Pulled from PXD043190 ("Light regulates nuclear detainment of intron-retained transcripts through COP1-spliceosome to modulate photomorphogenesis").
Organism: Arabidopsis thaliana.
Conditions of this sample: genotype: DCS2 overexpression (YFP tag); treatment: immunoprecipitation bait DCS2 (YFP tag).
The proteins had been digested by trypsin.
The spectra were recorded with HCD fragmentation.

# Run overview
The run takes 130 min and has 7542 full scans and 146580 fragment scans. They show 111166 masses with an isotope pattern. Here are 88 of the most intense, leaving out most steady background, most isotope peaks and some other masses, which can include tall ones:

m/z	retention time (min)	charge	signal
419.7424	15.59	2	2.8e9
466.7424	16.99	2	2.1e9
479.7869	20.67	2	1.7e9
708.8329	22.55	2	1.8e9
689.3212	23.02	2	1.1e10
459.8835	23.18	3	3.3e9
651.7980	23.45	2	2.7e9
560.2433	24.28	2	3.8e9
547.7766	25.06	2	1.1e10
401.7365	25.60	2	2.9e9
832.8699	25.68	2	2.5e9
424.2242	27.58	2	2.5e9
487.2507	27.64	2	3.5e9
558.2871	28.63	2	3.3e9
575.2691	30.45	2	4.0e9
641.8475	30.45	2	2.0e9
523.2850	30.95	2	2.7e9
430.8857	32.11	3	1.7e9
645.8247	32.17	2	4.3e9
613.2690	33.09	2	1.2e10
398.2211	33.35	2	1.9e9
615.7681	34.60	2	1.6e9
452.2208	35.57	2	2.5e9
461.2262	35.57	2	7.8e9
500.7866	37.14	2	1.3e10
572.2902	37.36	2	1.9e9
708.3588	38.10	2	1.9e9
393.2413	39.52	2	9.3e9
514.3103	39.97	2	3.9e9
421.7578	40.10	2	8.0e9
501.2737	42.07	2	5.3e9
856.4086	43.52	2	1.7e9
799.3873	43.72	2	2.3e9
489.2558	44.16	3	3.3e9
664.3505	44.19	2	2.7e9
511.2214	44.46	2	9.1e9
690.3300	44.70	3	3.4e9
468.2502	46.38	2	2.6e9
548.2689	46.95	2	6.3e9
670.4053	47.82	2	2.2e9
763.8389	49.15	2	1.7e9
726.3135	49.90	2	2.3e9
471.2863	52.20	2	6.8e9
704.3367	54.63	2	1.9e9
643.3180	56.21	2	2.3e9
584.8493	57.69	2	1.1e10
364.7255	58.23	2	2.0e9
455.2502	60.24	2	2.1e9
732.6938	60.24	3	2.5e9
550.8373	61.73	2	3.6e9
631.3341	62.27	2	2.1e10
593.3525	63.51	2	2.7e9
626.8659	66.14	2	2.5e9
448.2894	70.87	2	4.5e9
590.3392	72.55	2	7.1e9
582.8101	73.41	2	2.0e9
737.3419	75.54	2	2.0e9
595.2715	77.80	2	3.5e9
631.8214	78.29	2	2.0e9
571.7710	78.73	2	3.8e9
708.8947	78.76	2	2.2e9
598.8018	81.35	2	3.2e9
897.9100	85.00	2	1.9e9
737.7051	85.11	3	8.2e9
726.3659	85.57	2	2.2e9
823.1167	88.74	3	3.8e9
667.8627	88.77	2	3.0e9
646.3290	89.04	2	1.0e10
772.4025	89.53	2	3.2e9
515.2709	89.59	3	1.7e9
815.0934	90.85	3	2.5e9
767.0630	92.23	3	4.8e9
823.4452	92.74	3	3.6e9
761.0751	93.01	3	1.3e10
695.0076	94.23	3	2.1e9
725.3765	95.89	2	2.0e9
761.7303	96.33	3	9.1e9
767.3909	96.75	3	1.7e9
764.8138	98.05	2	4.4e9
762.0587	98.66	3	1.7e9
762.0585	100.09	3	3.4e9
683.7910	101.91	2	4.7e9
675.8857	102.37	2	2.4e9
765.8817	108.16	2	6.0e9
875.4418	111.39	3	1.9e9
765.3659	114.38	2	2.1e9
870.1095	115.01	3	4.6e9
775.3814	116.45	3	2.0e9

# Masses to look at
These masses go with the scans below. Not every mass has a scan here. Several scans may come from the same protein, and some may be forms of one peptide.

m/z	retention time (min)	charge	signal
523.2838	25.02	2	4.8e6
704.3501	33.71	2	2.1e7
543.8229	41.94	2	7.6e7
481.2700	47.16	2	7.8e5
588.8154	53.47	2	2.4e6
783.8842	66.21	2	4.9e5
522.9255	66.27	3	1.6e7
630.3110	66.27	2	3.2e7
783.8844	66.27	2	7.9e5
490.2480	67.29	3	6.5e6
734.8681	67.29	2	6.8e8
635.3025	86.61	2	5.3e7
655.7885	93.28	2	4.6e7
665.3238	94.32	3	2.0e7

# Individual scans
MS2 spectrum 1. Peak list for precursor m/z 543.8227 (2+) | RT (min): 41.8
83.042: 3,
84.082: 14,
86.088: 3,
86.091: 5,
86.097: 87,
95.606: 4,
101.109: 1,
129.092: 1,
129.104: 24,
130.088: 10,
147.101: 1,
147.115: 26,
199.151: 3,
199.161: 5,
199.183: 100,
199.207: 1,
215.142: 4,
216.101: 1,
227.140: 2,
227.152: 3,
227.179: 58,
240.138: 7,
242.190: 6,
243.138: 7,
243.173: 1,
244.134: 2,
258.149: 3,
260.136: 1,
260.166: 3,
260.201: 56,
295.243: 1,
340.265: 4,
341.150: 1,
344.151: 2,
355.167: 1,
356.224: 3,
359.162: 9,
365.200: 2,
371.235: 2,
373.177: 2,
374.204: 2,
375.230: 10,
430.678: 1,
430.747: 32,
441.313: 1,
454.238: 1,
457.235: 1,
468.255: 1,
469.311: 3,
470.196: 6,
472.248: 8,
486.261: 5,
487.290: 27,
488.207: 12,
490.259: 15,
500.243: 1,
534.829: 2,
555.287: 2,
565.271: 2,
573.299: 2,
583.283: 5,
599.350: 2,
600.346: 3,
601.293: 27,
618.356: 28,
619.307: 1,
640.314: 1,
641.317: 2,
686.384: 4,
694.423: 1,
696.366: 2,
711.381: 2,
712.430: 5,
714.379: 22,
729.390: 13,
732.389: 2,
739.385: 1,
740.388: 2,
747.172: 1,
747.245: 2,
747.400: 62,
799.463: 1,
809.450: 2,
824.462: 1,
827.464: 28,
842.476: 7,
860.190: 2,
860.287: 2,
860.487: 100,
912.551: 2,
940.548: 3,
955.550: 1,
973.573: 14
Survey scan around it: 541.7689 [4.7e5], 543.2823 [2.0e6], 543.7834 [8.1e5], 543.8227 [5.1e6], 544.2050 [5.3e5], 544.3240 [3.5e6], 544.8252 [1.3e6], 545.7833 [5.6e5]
Leading candidate: LLIEKDDLK [99%]
Source protein: Beta carbonic anhydrase 2, chloroplastic (BCA2, P42737)
Annotated peaks:
mz,ion
860.487,y7+
199.183,a2+
86.097,imm(L/I)
747.400,y6+
227.179,b2+
260.201,y2+
430.747,y7++
827.464,b7+
618.356,y5+
487.290,y8++
147.115,y1+
129.104,y1-H2O+
490.259,y4+
973.573,y8+
84.082,imm(K-NH3)
729.390,y6-H2O+
488.207,internal EKDD
130.088,y1-NH3+
375.230,y3+
359.162,internal KDD
472.248,y4-H2O+
240.138,internal EK-H2O
243.138,internal IE
842.476,y7-H2O+
242.190,y2-H2O+
486.261,internal IEKD
712.430,b6+
340.265,b3+
215.142,internal IE-CO
600.346,y5-H2O+
469.311,b4+
356.224,internal LIE
258.149,internal EK
940.548,b8+
374.204,y6++
344.151,internal DDL
371.235,internal IEK
809.450,b7-H2O+
373.177,internal EKD
244.134,internal KD
534.829,precursor-H2O++
365.200,y6-H2O++
912.551,a8+
355.167,internal EKD-H2O
441.313,a4+
243.173,y2-NH3+
694.423,b6-H2O+
101.109,imm(K)

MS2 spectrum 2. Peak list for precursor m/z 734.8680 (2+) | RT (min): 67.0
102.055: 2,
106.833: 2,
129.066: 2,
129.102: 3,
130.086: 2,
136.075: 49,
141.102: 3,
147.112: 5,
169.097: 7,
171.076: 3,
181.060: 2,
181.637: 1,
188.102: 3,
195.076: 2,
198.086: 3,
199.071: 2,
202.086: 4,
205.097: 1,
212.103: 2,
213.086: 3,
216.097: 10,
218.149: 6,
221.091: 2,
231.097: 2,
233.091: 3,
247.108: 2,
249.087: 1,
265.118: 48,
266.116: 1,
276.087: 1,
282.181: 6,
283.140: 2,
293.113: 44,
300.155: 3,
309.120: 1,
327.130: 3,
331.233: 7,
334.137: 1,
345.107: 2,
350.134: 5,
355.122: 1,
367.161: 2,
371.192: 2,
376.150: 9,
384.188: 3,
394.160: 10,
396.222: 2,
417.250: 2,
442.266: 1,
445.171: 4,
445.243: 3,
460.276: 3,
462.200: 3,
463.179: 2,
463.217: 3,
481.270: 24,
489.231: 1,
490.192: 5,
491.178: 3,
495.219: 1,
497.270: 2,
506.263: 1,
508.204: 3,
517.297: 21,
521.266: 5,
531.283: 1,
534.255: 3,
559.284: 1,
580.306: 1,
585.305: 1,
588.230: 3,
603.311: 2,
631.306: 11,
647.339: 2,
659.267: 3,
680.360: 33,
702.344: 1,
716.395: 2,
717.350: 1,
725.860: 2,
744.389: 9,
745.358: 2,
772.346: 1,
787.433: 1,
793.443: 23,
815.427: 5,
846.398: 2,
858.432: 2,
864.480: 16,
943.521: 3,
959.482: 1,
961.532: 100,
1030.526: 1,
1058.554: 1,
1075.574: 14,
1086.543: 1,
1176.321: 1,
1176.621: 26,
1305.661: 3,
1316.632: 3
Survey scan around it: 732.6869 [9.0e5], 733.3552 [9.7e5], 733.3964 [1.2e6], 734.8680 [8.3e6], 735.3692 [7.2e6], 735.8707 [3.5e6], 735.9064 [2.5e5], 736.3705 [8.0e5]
Leading candidate: YETNPALYGELAK [99%]
Source protein: Beta carbonic anhydrase 2, chloroplastic (BCA2, P42737) (or a close relative)
Annotated peaks:
mz,ion
961.532,y9+
136.075,imm(Y)
265.118,a2+
293.113,b2+
680.360,y6+
1176.621,y11+
481.270,y9++
793.443,y7+
517.297,y5+
864.480,y8+
1075.574,y10+
631.306,internal PALYGE
394.160,b3+
216.097,internal TN
376.150,b3-H2O+
331.233,y3+
169.097,internal PA
218.149,y2+
282.181,internal PAL
350.134,internal YGE
147.112,y1+
490.192,b4-H2O+
188.102,internal TN-CO
129.102,y1-H2O+
384.188,internal TNPA
300.155,internal GEL
943.521,y9-H2O+
198.086,internal TN-H2O
463.217,internal LYGE
460.276,y4+
141.102,internal PA-CO
508.204,b4+
445.243,internal PALY
1305.661,y12+
491.178,b4-NH3+
213.086,internal ET-H2O
659.267,b6-NH3+
588.230,b5-NH3+
212.103,internal NP
371.192,internal GELA
283.140,internal NPA
130.086,y1-NH3+
221.091,internal YG
725.860,precursor-H2O++
102.055,imm(E)
396.222,internal NPAL
231.097,internal ET
772.346,b7-NH3+
442.266,y4-H2O+
1058.554,y10-NH3+
580.306,y11-NH3++

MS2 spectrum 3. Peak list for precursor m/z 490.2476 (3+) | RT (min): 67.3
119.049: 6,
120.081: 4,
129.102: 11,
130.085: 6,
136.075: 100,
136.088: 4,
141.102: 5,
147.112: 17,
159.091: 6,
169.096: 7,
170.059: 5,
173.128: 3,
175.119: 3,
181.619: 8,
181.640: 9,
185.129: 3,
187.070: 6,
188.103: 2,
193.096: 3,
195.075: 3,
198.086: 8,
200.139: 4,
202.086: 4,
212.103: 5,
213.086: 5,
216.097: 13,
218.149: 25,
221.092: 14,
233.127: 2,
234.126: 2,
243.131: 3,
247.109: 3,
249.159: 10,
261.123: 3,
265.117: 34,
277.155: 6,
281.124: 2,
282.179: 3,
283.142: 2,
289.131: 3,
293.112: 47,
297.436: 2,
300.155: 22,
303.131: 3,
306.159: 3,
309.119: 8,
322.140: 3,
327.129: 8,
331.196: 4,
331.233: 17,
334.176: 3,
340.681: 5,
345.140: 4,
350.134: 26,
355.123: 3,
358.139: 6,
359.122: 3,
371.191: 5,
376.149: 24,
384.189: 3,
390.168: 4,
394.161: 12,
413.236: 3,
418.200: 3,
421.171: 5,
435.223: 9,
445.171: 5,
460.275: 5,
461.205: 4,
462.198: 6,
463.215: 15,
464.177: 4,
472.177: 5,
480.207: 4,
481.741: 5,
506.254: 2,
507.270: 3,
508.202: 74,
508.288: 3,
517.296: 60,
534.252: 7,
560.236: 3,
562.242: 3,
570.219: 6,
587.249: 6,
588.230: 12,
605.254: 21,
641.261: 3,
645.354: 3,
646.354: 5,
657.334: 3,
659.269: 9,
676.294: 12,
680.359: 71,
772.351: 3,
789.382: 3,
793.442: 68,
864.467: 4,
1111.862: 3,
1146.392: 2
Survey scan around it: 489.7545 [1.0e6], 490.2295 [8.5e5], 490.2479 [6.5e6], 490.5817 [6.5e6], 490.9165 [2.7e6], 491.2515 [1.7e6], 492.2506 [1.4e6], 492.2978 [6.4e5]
Same neutral mass as scan 2, at another charge and at about the same time. Recurring here: that scan's b4+, y1+, y2+, y3+, y4+, y5+, y6+ and y7+.
Leading candidate: YETNPALYGELAK [99%]
Source protein: Beta carbonic anhydrase 2, chloroplastic (BCA2, P42737) (or a close relative)
Annotated peaks:
mz,ion
136.075,imm(Y)
508.202,b4+
680.359,y6+
793.442,y7+
517.296,y5+
293.112,b2+
265.117,a2+
350.134,internal YGE
218.149,y2+
376.149,b3-H2O+
300.155,internal GEL
605.254,b5+
331.233,y3+
147.112,y1+
463.215,internal LYGE
221.092,internal YG
216.097,internal TN
676.294,b6+
394.161,b3+
588.230,b5-NH3+
129.102,y1-H2O+
249.159,internal LY-CO
659.269,b6-NH3+
198.086,internal TN-H2O
327.129,internal ETN-H2O
169.096,internal PA
587.249,b5-H2O+
130.085,y1-NH3+
277.155,internal LY
187.070,internal GE
340.681,y6++
460.275,y4+
212.103,internal NP
371.191,internal GELA
141.102,internal PA-CO
345.140,internal ETN
200.139,y2-H2O+
480.207,a4+
772.351,b7-NH3+
334.176,internal LYG
384.189,internal TNPA
789.382,b7+
282.179,internal PAL
243.131,internal EL
185.129,internal AL
193.096,internal YG-CO
188.103,internal TN-CO

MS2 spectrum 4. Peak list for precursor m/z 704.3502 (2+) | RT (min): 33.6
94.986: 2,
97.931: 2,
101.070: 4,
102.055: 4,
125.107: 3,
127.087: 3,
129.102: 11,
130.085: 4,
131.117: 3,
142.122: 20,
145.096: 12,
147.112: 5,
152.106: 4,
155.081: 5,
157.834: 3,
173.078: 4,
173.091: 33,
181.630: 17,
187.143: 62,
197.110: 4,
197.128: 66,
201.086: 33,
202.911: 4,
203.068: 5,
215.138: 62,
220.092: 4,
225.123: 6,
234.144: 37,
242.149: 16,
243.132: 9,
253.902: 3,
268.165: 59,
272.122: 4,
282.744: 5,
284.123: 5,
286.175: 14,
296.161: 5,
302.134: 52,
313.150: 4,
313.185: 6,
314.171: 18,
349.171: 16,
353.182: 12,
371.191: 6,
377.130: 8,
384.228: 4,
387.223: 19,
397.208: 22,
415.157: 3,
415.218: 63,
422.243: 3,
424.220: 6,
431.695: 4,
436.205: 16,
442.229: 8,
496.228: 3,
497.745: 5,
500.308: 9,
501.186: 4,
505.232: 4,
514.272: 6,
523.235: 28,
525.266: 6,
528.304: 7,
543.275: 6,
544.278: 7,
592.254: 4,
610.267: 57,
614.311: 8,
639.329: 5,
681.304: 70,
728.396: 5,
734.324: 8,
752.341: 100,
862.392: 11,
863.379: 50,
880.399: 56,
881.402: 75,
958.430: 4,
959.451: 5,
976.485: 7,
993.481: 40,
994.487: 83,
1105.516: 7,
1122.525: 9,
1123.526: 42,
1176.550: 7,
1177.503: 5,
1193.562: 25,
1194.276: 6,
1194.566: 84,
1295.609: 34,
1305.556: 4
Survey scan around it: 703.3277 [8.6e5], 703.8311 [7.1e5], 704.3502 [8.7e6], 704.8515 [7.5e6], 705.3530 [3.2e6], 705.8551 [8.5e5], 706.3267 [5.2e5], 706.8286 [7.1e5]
Leading candidate: ITAELQAASSSDSK [99%]
Source protein: Beta carbonic anhydrase 2, chloroplastic (BCA2, P42737)
Annotated peaks:
mz,ion
752.341,y8+
681.304,y7+
197.128,b2-H2O+
415.218,b4+
215.138,b2+
187.143,a2+
268.165,b3-H2O+
610.267,y6+
880.399,y9+
302.134,internal TAE
863.379,y9-NH3+
993.481,y10+
234.144,y2+
173.091,internal TA
201.086,internal AE
523.235,y5+
1193.562,y12+
397.208,b4-H2O+
387.223,a4+
314.171,internal AEL
436.205,y4+
242.149,internal LQ
349.171,y3+
286.175,b3+
145.096,internal TA-CO
353.182,internal ELQ-H2O
862.392,y9-H2O+
129.102,y1-H2O+
243.132,internal EL
1122.525,y11+
500.308,a5+
734.324,y8-H2O+
377.130,internal SSSD
442.229,internal AELQ
528.304,b5+
225.123,internal EL-H2O
313.185,internal LQA
371.191,internal ELQ
284.123,internal TAE-H2O
296.161,internal AEL-H2O
639.329,b6-NH3+
155.081,internal TA-H2O
147.112,y1+
203.068,internal SD
102.055,imm(E)
592.254,y6-H2O+
130.085,y1-NH3+
431.695,y9-H2O++
101.070,imm(Q)

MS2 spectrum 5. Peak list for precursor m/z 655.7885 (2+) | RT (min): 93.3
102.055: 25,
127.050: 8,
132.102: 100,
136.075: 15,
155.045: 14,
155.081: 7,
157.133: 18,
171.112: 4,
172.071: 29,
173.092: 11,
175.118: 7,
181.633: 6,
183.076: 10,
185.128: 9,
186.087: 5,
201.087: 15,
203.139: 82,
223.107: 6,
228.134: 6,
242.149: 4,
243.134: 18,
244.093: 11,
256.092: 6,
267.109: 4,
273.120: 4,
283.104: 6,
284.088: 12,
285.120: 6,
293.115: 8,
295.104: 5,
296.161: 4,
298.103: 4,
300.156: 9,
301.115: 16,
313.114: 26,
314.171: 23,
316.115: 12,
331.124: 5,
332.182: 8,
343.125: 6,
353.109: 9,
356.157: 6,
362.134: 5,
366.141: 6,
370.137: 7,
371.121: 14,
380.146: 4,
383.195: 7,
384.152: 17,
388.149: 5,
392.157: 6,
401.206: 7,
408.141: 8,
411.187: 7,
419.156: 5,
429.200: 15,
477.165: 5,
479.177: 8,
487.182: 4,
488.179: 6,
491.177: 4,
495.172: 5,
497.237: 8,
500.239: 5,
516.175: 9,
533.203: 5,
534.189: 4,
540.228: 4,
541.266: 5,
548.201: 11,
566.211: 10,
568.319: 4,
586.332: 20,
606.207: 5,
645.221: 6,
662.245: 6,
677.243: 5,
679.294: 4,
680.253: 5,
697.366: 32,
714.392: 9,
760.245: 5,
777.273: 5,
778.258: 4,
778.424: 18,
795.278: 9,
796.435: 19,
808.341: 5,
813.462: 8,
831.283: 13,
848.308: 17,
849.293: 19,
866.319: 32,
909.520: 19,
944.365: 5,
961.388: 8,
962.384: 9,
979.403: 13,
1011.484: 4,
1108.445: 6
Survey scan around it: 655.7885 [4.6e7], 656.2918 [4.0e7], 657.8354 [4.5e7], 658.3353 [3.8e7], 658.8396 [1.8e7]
Leading candidate: GNESYEDAIEAL [99%]
Source protein: Beta carbonic anhydrase 2, chloroplastic (BCA2, P42737)
Annotated peaks:
mz,ion
132.102,y1+
203.139,y2+
866.319,b8+
172.071,b2+
313.114,internal NES-H2O
102.055,imm(E)
314.171,y3-H2O+
849.293,b8-NH3+
243.134,internal IE
848.308,b8-H2O+
301.115,b3+
429.200,internal EDAI
136.075,imm(Y)
201.087,internal EA
371.121,b4-NH3+
155.045,b2-NH3+
979.403,b9+
316.115,internal EDA
284.088,b3-NH3+
244.093,internal NE
173.092,internal EA-CO
183.076,internal EA-H2O
300.156,internal DAI
185.128,y2-H2O+
962.384,b9-NH3+
795.278,b7+
479.177,internal YEDA
408.141,internal YED
332.182,y3+
293.115,internal YE
961.388,b9-H2O+
370.137,b4-H2O+
283.104,b3-H2O+
662.245,b6-H2O+
1108.445,b10+
533.203,b5-H2O+
680.253,b6+
331.124,internal NES
388.149,b4+
362.134,internal ESY-H2O
777.273,b7-H2O+
495.172,internal SYED
380.146,internal ESY
534.189,b5-NH3+
778.258,b7-NH3+
298.103,internal EDA-H2O
273.120,a3+

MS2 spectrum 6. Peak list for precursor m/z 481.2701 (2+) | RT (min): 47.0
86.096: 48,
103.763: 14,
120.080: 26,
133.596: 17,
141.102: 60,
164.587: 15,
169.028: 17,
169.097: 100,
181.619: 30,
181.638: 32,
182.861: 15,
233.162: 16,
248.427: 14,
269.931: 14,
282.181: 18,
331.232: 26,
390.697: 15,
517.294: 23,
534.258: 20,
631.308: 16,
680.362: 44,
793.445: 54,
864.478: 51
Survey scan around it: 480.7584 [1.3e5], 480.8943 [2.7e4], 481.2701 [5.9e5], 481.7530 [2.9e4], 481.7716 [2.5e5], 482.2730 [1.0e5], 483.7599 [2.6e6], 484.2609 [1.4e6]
Compared with scan 3, the neutral mass is about 507.20 Da lighter. Recurring here: scan 3's y3+, y5+, y6+ and y7+. Moved by the same mass: scan 3's b6+ to 169.097 (b2+ here), b7+ to 282.181 (b3+ here).
Leading candidate: PALYGELAK [99%]
Source protein: Beta carbonic anhydrase 2, chloroplastic (BCA2, P42737) (or a close relative)
Annotated peaks:
mz,ion
169.097,b2+
141.102,a2+
793.445,y7+
864.478,y8+
86.096,imm(L/I)
680.362,y6+
331.232,y3+
517.294,y5+
282.181,b3+
631.308,b6+

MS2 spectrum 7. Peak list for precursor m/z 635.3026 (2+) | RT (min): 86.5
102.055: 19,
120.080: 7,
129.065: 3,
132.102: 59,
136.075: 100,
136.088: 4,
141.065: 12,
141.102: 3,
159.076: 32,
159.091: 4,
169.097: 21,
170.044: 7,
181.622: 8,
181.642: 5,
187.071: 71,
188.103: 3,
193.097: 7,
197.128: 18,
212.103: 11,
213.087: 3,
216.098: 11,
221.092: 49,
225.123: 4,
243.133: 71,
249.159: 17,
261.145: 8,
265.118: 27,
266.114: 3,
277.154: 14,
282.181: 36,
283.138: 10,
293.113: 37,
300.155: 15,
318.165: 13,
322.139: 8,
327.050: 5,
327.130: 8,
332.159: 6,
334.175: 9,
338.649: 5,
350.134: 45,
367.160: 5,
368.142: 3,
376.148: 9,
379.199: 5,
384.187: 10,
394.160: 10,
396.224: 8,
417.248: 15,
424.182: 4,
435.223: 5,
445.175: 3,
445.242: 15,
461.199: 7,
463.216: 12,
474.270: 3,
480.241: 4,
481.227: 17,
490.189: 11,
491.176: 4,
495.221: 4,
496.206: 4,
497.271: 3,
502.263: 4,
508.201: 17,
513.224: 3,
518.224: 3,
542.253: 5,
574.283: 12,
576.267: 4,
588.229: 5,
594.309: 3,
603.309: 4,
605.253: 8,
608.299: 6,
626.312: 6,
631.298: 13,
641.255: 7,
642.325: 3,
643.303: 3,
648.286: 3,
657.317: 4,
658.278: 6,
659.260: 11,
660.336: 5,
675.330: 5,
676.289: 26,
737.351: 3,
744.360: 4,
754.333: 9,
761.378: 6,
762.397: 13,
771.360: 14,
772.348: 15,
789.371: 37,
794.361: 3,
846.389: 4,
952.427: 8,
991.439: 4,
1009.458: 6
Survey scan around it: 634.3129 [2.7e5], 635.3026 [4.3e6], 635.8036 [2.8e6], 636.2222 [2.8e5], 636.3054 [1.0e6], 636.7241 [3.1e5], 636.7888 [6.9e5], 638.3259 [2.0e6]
Against scan 3, the neutral mass is about 199.13 Da lighter. Recurring here: scan 3's b2+, b3+, b4+, b5+, b6+ and b7+. Moved by the same mass: that scan's y3+ to 132.102 (y1+ here), y4+ to 261.145 (y2+ here), y5+ to 318.165 (y3+ here), y6+ to 481.227 (y4+ here), y7+ to 594.309 (y5+ here).
Leading candidate: YETNPALYGEL [99%]
Source protein: Beta carbonic anhydrase 2, chloroplastic (BCA2, P42737) (or a close relative)
Annotated peaks:
mz,ion
136.075,imm(Y)
243.133,y2-H2O+
187.071,internal GE
132.102,y1+
221.092,internal YG
350.134,internal YGE
789.371,b7+
293.113,b2+
282.181,internal PAL
159.076,internal GE-CO
265.118,a2+
676.289,b6+
169.097,internal PA
102.055,imm(E)
508.201,b4+
481.227,y4+
249.159,internal LY-CO
300.155,y3-H2O+
445.242,internal PALY
772.348,b7-NH3+
277.154,internal LY
771.360,b7-H2O+
762.397,y7+
318.165,y3+
463.216,y4-H2O+
216.098,internal TN
490.189,b4-H2O+
212.103,internal NP
659.260,b6-NH3+
283.138,internal NPA
394.160,b3+
384.187,internal TNPA
334.175,internal LYG
376.148,b3-H2O+
952.427,b8+
396.224,internal NPAL
261.145,y2+
605.253,b5+
193.097,internal YG-CO
761.378,a7+
658.278,b6-H2O+
1009.458,b9+
588.229,b5-NH3+
502.263,internal PALYG
491.176,b4-NH3+
991.439,b9-H2O+
141.102,internal PA-CO
594.309,y5+
188.103,internal TN-CO

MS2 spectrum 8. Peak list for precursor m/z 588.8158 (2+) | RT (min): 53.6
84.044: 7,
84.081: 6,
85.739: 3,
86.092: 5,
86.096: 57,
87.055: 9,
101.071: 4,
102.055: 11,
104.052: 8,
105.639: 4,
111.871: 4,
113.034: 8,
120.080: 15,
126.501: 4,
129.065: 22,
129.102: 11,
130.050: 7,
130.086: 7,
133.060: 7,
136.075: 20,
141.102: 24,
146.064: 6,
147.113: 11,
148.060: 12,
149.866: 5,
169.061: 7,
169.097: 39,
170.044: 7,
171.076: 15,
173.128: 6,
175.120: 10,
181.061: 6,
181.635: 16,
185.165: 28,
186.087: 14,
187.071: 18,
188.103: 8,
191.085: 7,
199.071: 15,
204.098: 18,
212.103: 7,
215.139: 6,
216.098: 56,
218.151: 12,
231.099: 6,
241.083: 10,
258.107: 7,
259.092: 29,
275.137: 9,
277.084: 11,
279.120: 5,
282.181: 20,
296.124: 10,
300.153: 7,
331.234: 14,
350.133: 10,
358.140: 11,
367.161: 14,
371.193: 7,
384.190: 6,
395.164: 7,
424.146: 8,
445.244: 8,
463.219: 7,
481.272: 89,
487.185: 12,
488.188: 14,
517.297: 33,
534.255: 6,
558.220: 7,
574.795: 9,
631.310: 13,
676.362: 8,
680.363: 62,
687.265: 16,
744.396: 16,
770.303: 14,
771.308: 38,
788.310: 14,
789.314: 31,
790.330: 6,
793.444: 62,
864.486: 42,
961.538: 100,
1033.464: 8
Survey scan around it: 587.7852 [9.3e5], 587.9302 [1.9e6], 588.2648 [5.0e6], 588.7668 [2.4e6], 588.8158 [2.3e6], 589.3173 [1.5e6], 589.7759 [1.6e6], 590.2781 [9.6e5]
Against scan 6, the neutral mass is about 215.09 Da heavier. Shared peaks include scan 6's y3+, y5+, y6+, y7+ and y8+. Moved by the same mass: that scan's b2+ to 384.190 (b4+ here).
Leading candidate: TNPALYGELAK [99%]
Source protein: Beta carbonic anhydrase 2, chloroplastic (BCA2, P42737) (or a close relative)
Annotated peaks:
mz,ion
961.538,y9+
481.272,y9++
680.363,y6+
793.444,y7+
86.096,imm(L/I)
216.098,b2+
864.486,y8+
169.097,internal PA
517.297,y5+
141.102,internal PA-CO
282.181,internal PAL
136.075,imm(Y)
187.071,internal GE
199.071,b2-NH3+
331.234,y3+
367.161,b4-NH3+
631.310,internal PALYGE
218.151,y2+
102.055,imm(E)
129.102,y1-H2O+
147.113,y1+
296.124,b3-NH3+
350.133,internal YGE
87.055,imm(N)
188.103,a2+
445.244,internal PALY
130.086,y1-NH3+
371.193,internal GELA
212.103,internal NP
84.044,imm(E-H2O)
463.219,internal LYGE
169.061,internal GE-H2O
84.081,imm(K-NH3)
384.190,b4+

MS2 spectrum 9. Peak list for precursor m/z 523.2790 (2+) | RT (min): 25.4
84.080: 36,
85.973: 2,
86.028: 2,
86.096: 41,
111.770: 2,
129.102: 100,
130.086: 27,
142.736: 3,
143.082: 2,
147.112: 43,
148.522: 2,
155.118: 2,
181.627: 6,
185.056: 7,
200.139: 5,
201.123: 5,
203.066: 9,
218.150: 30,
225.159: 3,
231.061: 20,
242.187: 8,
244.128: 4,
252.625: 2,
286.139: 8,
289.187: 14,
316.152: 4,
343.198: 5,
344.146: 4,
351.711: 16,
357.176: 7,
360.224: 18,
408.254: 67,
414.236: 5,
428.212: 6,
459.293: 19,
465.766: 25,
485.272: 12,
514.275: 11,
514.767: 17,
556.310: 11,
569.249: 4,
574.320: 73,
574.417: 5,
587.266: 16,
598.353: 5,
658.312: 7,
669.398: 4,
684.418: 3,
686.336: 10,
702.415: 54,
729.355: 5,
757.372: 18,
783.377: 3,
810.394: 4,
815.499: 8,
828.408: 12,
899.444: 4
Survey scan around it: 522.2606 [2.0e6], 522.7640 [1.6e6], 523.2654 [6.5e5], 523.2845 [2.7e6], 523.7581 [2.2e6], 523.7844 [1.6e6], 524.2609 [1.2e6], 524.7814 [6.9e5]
Leading candidate: DDLKDVAAAK [99%]
Source protein: Beta carbonic anhydrase 2, chloroplastic (BCA2, P42737)
Annotated peaks:
mz,ion
129.102,y1-H2O+
574.320,y6+
408.254,y8++
702.415,y7+
147.112,y1+
86.096,imm(L/I)
84.080,imm(K-NH3)
218.150,y2+
130.086,y1-NH3+
465.766,y9++
231.061,b2+
459.293,y5+
757.372,b7+
360.224,y4+
514.767,precursor-NH3++
351.711,y7++
587.266,b5+
289.187,y3+
828.408,b8+
514.275,precursor-H2O++
556.310,y6-H2O+
686.336,b6+
203.066,a2+
242.187,internal LK
286.139,internal DVA
815.499,y8+
357.176,internal DVAA
343.198,y4-NH3+
200.139,y2-H2O+
201.123,y2-NH3+
414.236,internal KDVA
810.394,b8-H2O+
244.128,internal KD
899.444,b9+
316.152,a3+
344.146,b3+
143.082,internal AA

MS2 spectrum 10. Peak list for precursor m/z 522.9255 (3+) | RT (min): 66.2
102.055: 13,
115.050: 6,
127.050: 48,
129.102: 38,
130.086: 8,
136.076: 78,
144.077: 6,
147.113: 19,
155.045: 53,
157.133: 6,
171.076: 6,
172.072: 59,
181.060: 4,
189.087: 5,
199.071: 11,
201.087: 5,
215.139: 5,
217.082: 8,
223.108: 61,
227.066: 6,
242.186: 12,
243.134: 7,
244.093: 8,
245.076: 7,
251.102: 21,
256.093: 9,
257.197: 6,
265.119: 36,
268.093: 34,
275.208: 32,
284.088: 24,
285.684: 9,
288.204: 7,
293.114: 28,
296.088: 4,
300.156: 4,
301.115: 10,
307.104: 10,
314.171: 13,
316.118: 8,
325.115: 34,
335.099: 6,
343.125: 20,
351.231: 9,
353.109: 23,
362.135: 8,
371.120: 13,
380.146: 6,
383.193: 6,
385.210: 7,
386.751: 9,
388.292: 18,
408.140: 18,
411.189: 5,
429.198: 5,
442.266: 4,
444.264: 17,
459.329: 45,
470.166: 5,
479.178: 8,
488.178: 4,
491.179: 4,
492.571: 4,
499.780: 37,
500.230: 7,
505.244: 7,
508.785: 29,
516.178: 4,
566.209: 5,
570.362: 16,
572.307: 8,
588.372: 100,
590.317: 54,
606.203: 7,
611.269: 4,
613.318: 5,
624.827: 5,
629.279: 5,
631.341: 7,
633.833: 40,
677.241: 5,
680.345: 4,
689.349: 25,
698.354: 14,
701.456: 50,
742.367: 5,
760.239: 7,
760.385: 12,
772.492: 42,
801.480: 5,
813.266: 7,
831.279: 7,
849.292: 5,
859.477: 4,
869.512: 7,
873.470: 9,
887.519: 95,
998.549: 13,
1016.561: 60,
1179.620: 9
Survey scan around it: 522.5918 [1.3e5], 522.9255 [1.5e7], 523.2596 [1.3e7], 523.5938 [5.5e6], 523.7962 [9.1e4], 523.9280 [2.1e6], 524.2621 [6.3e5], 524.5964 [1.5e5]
Compared with scan 5, the neutral mass is about 256.19 Da heavier. The peaks in common include that scan's b2+ and b3+. Moved by the same mass: scan 5's y1+ to 388.292 (y3+ here), y2+ to 459.329 (y4+ here), y3+ to 588.372 (y5+ here).
Leading candidate: GNESYEDAIEALKK [99%]
Source protein: Beta carbonic anhydrase 2, chloroplastic (BCA2, P42737)
Annotated peaks:
mz,ion
588.372,y5+
887.519,y8+
136.076,imm(Y)
223.108,internal SY-CO
1016.561,y9+
172.072,b2+
590.317,y10++
155.045,b2-NH3+
701.456,y6+
459.329,y4+
772.492,y7+
633.833,y11++
129.102,y1-H2O+
499.780,y9-H2O++
265.119,internal YE-CO
275.208,y2+
508.785,y9++
293.114,internal YE
689.349,y12-H2O++
284.088,b3-NH3+
251.102,internal SY
147.113,y1+
408.140,internal YED
388.292,y3+
444.264,y8++
570.362,y5-H2O+
698.354,y12++
102.055,imm(E)
371.120,b4-NH3+
314.171,internal AIE
998.549,y9-H2O+
242.186,internal LK
199.071,internal ES-H2O
301.115,b3+
386.751,y7++
351.231,y6++
1179.620,y10+
285.684,y5-H2O++
130.086,y1-NH3+
362.135,internal ESY-H2O
244.093,internal NE
217.082,internal ES
479.178,internal YEDA
869.512,y8-H2O+
243.134,internal IE
245.076,internal ED
385.210,internal AIEA
380.146,internal ESY
257.197,y2-H2O+
144.077,a2+
227.066,internal ED-H2O
201.087,internal EA
624.827,y11-H2O++
189.087,internal ES-CO
429.198,internal EDAI
849.292,b8-NH3+
215.139,internal IE-CO
300.156,internal DAI
442.266,internal EALK

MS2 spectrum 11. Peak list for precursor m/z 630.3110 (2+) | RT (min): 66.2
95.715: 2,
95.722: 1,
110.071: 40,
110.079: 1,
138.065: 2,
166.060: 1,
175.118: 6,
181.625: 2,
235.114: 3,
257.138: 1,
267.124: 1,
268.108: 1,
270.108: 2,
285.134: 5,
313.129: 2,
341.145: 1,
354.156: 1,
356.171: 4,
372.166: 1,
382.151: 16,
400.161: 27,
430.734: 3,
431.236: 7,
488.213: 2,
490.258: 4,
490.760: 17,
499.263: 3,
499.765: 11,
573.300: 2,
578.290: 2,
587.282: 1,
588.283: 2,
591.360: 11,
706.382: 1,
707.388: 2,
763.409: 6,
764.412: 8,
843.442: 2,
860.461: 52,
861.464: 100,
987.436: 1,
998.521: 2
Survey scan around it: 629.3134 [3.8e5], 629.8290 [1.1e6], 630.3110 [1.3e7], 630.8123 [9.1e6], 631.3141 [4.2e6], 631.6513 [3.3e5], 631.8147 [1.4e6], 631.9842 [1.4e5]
Leading candidate: DFHPGDAFVVR [99%]
Source protein: Beta carbonic anhydrase 2, chloroplastic (BCA2, P42737)
Annotated peaks:
mz,ion
860.461,y8+
110.071,imm(H)
400.161,b3+
382.151,b3-H2O+
591.360,y5+
175.118,y1+
763.409,y7+
285.134,internal FH
490.258,y9-H2O++
499.263,y9++
430.734,y8++
843.442,y8-NH3+
270.108,internal PGD
488.213,internal PGDAF
372.166,a3+
341.145,internal PGDA
587.282,internal PGDAFV
257.138,internal FH-CO
706.382,y6+

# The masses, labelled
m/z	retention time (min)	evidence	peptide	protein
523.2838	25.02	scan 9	DDLKDVAAAK	BCA2
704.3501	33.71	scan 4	ITAELQAASSSDSK	BCA2
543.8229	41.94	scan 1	LLIEKDDLK	BCA2
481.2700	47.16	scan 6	PALYGELAK	BCA2 (or a close relative)
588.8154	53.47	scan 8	TNPALYGELAK	BCA2 (or a close relative)
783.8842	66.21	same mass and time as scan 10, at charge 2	GNESYEDAIEALKK	BCA2
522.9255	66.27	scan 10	GNESYEDAIEALKK	BCA2
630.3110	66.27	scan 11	DFHPGDAFVVR	BCA2
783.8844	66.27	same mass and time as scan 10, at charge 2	GNESYEDAIEALKK	BCA2
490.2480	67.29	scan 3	YETNPALYGELAK	BCA2 (or a close relative)
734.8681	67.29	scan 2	YETNPALYGELAK	BCA2 (or a close relative)
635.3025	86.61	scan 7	YETNPALYGEL	BCA2 (or a close relative)
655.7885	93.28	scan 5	GNESYEDAIEAL	BCA2
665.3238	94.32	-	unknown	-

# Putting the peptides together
- Scans 1, 2, 3, 4, 5, 6, 7, 8, 9, 10 and 11: 10 peptides of Beta carbonic anhydrase 2, chloroplastic (BCA2, P42737). These scans cover residues 74-102, 106-119, 139-151 and 174-184 of its 331 residues. 4 of the peptides could also come from a close relative.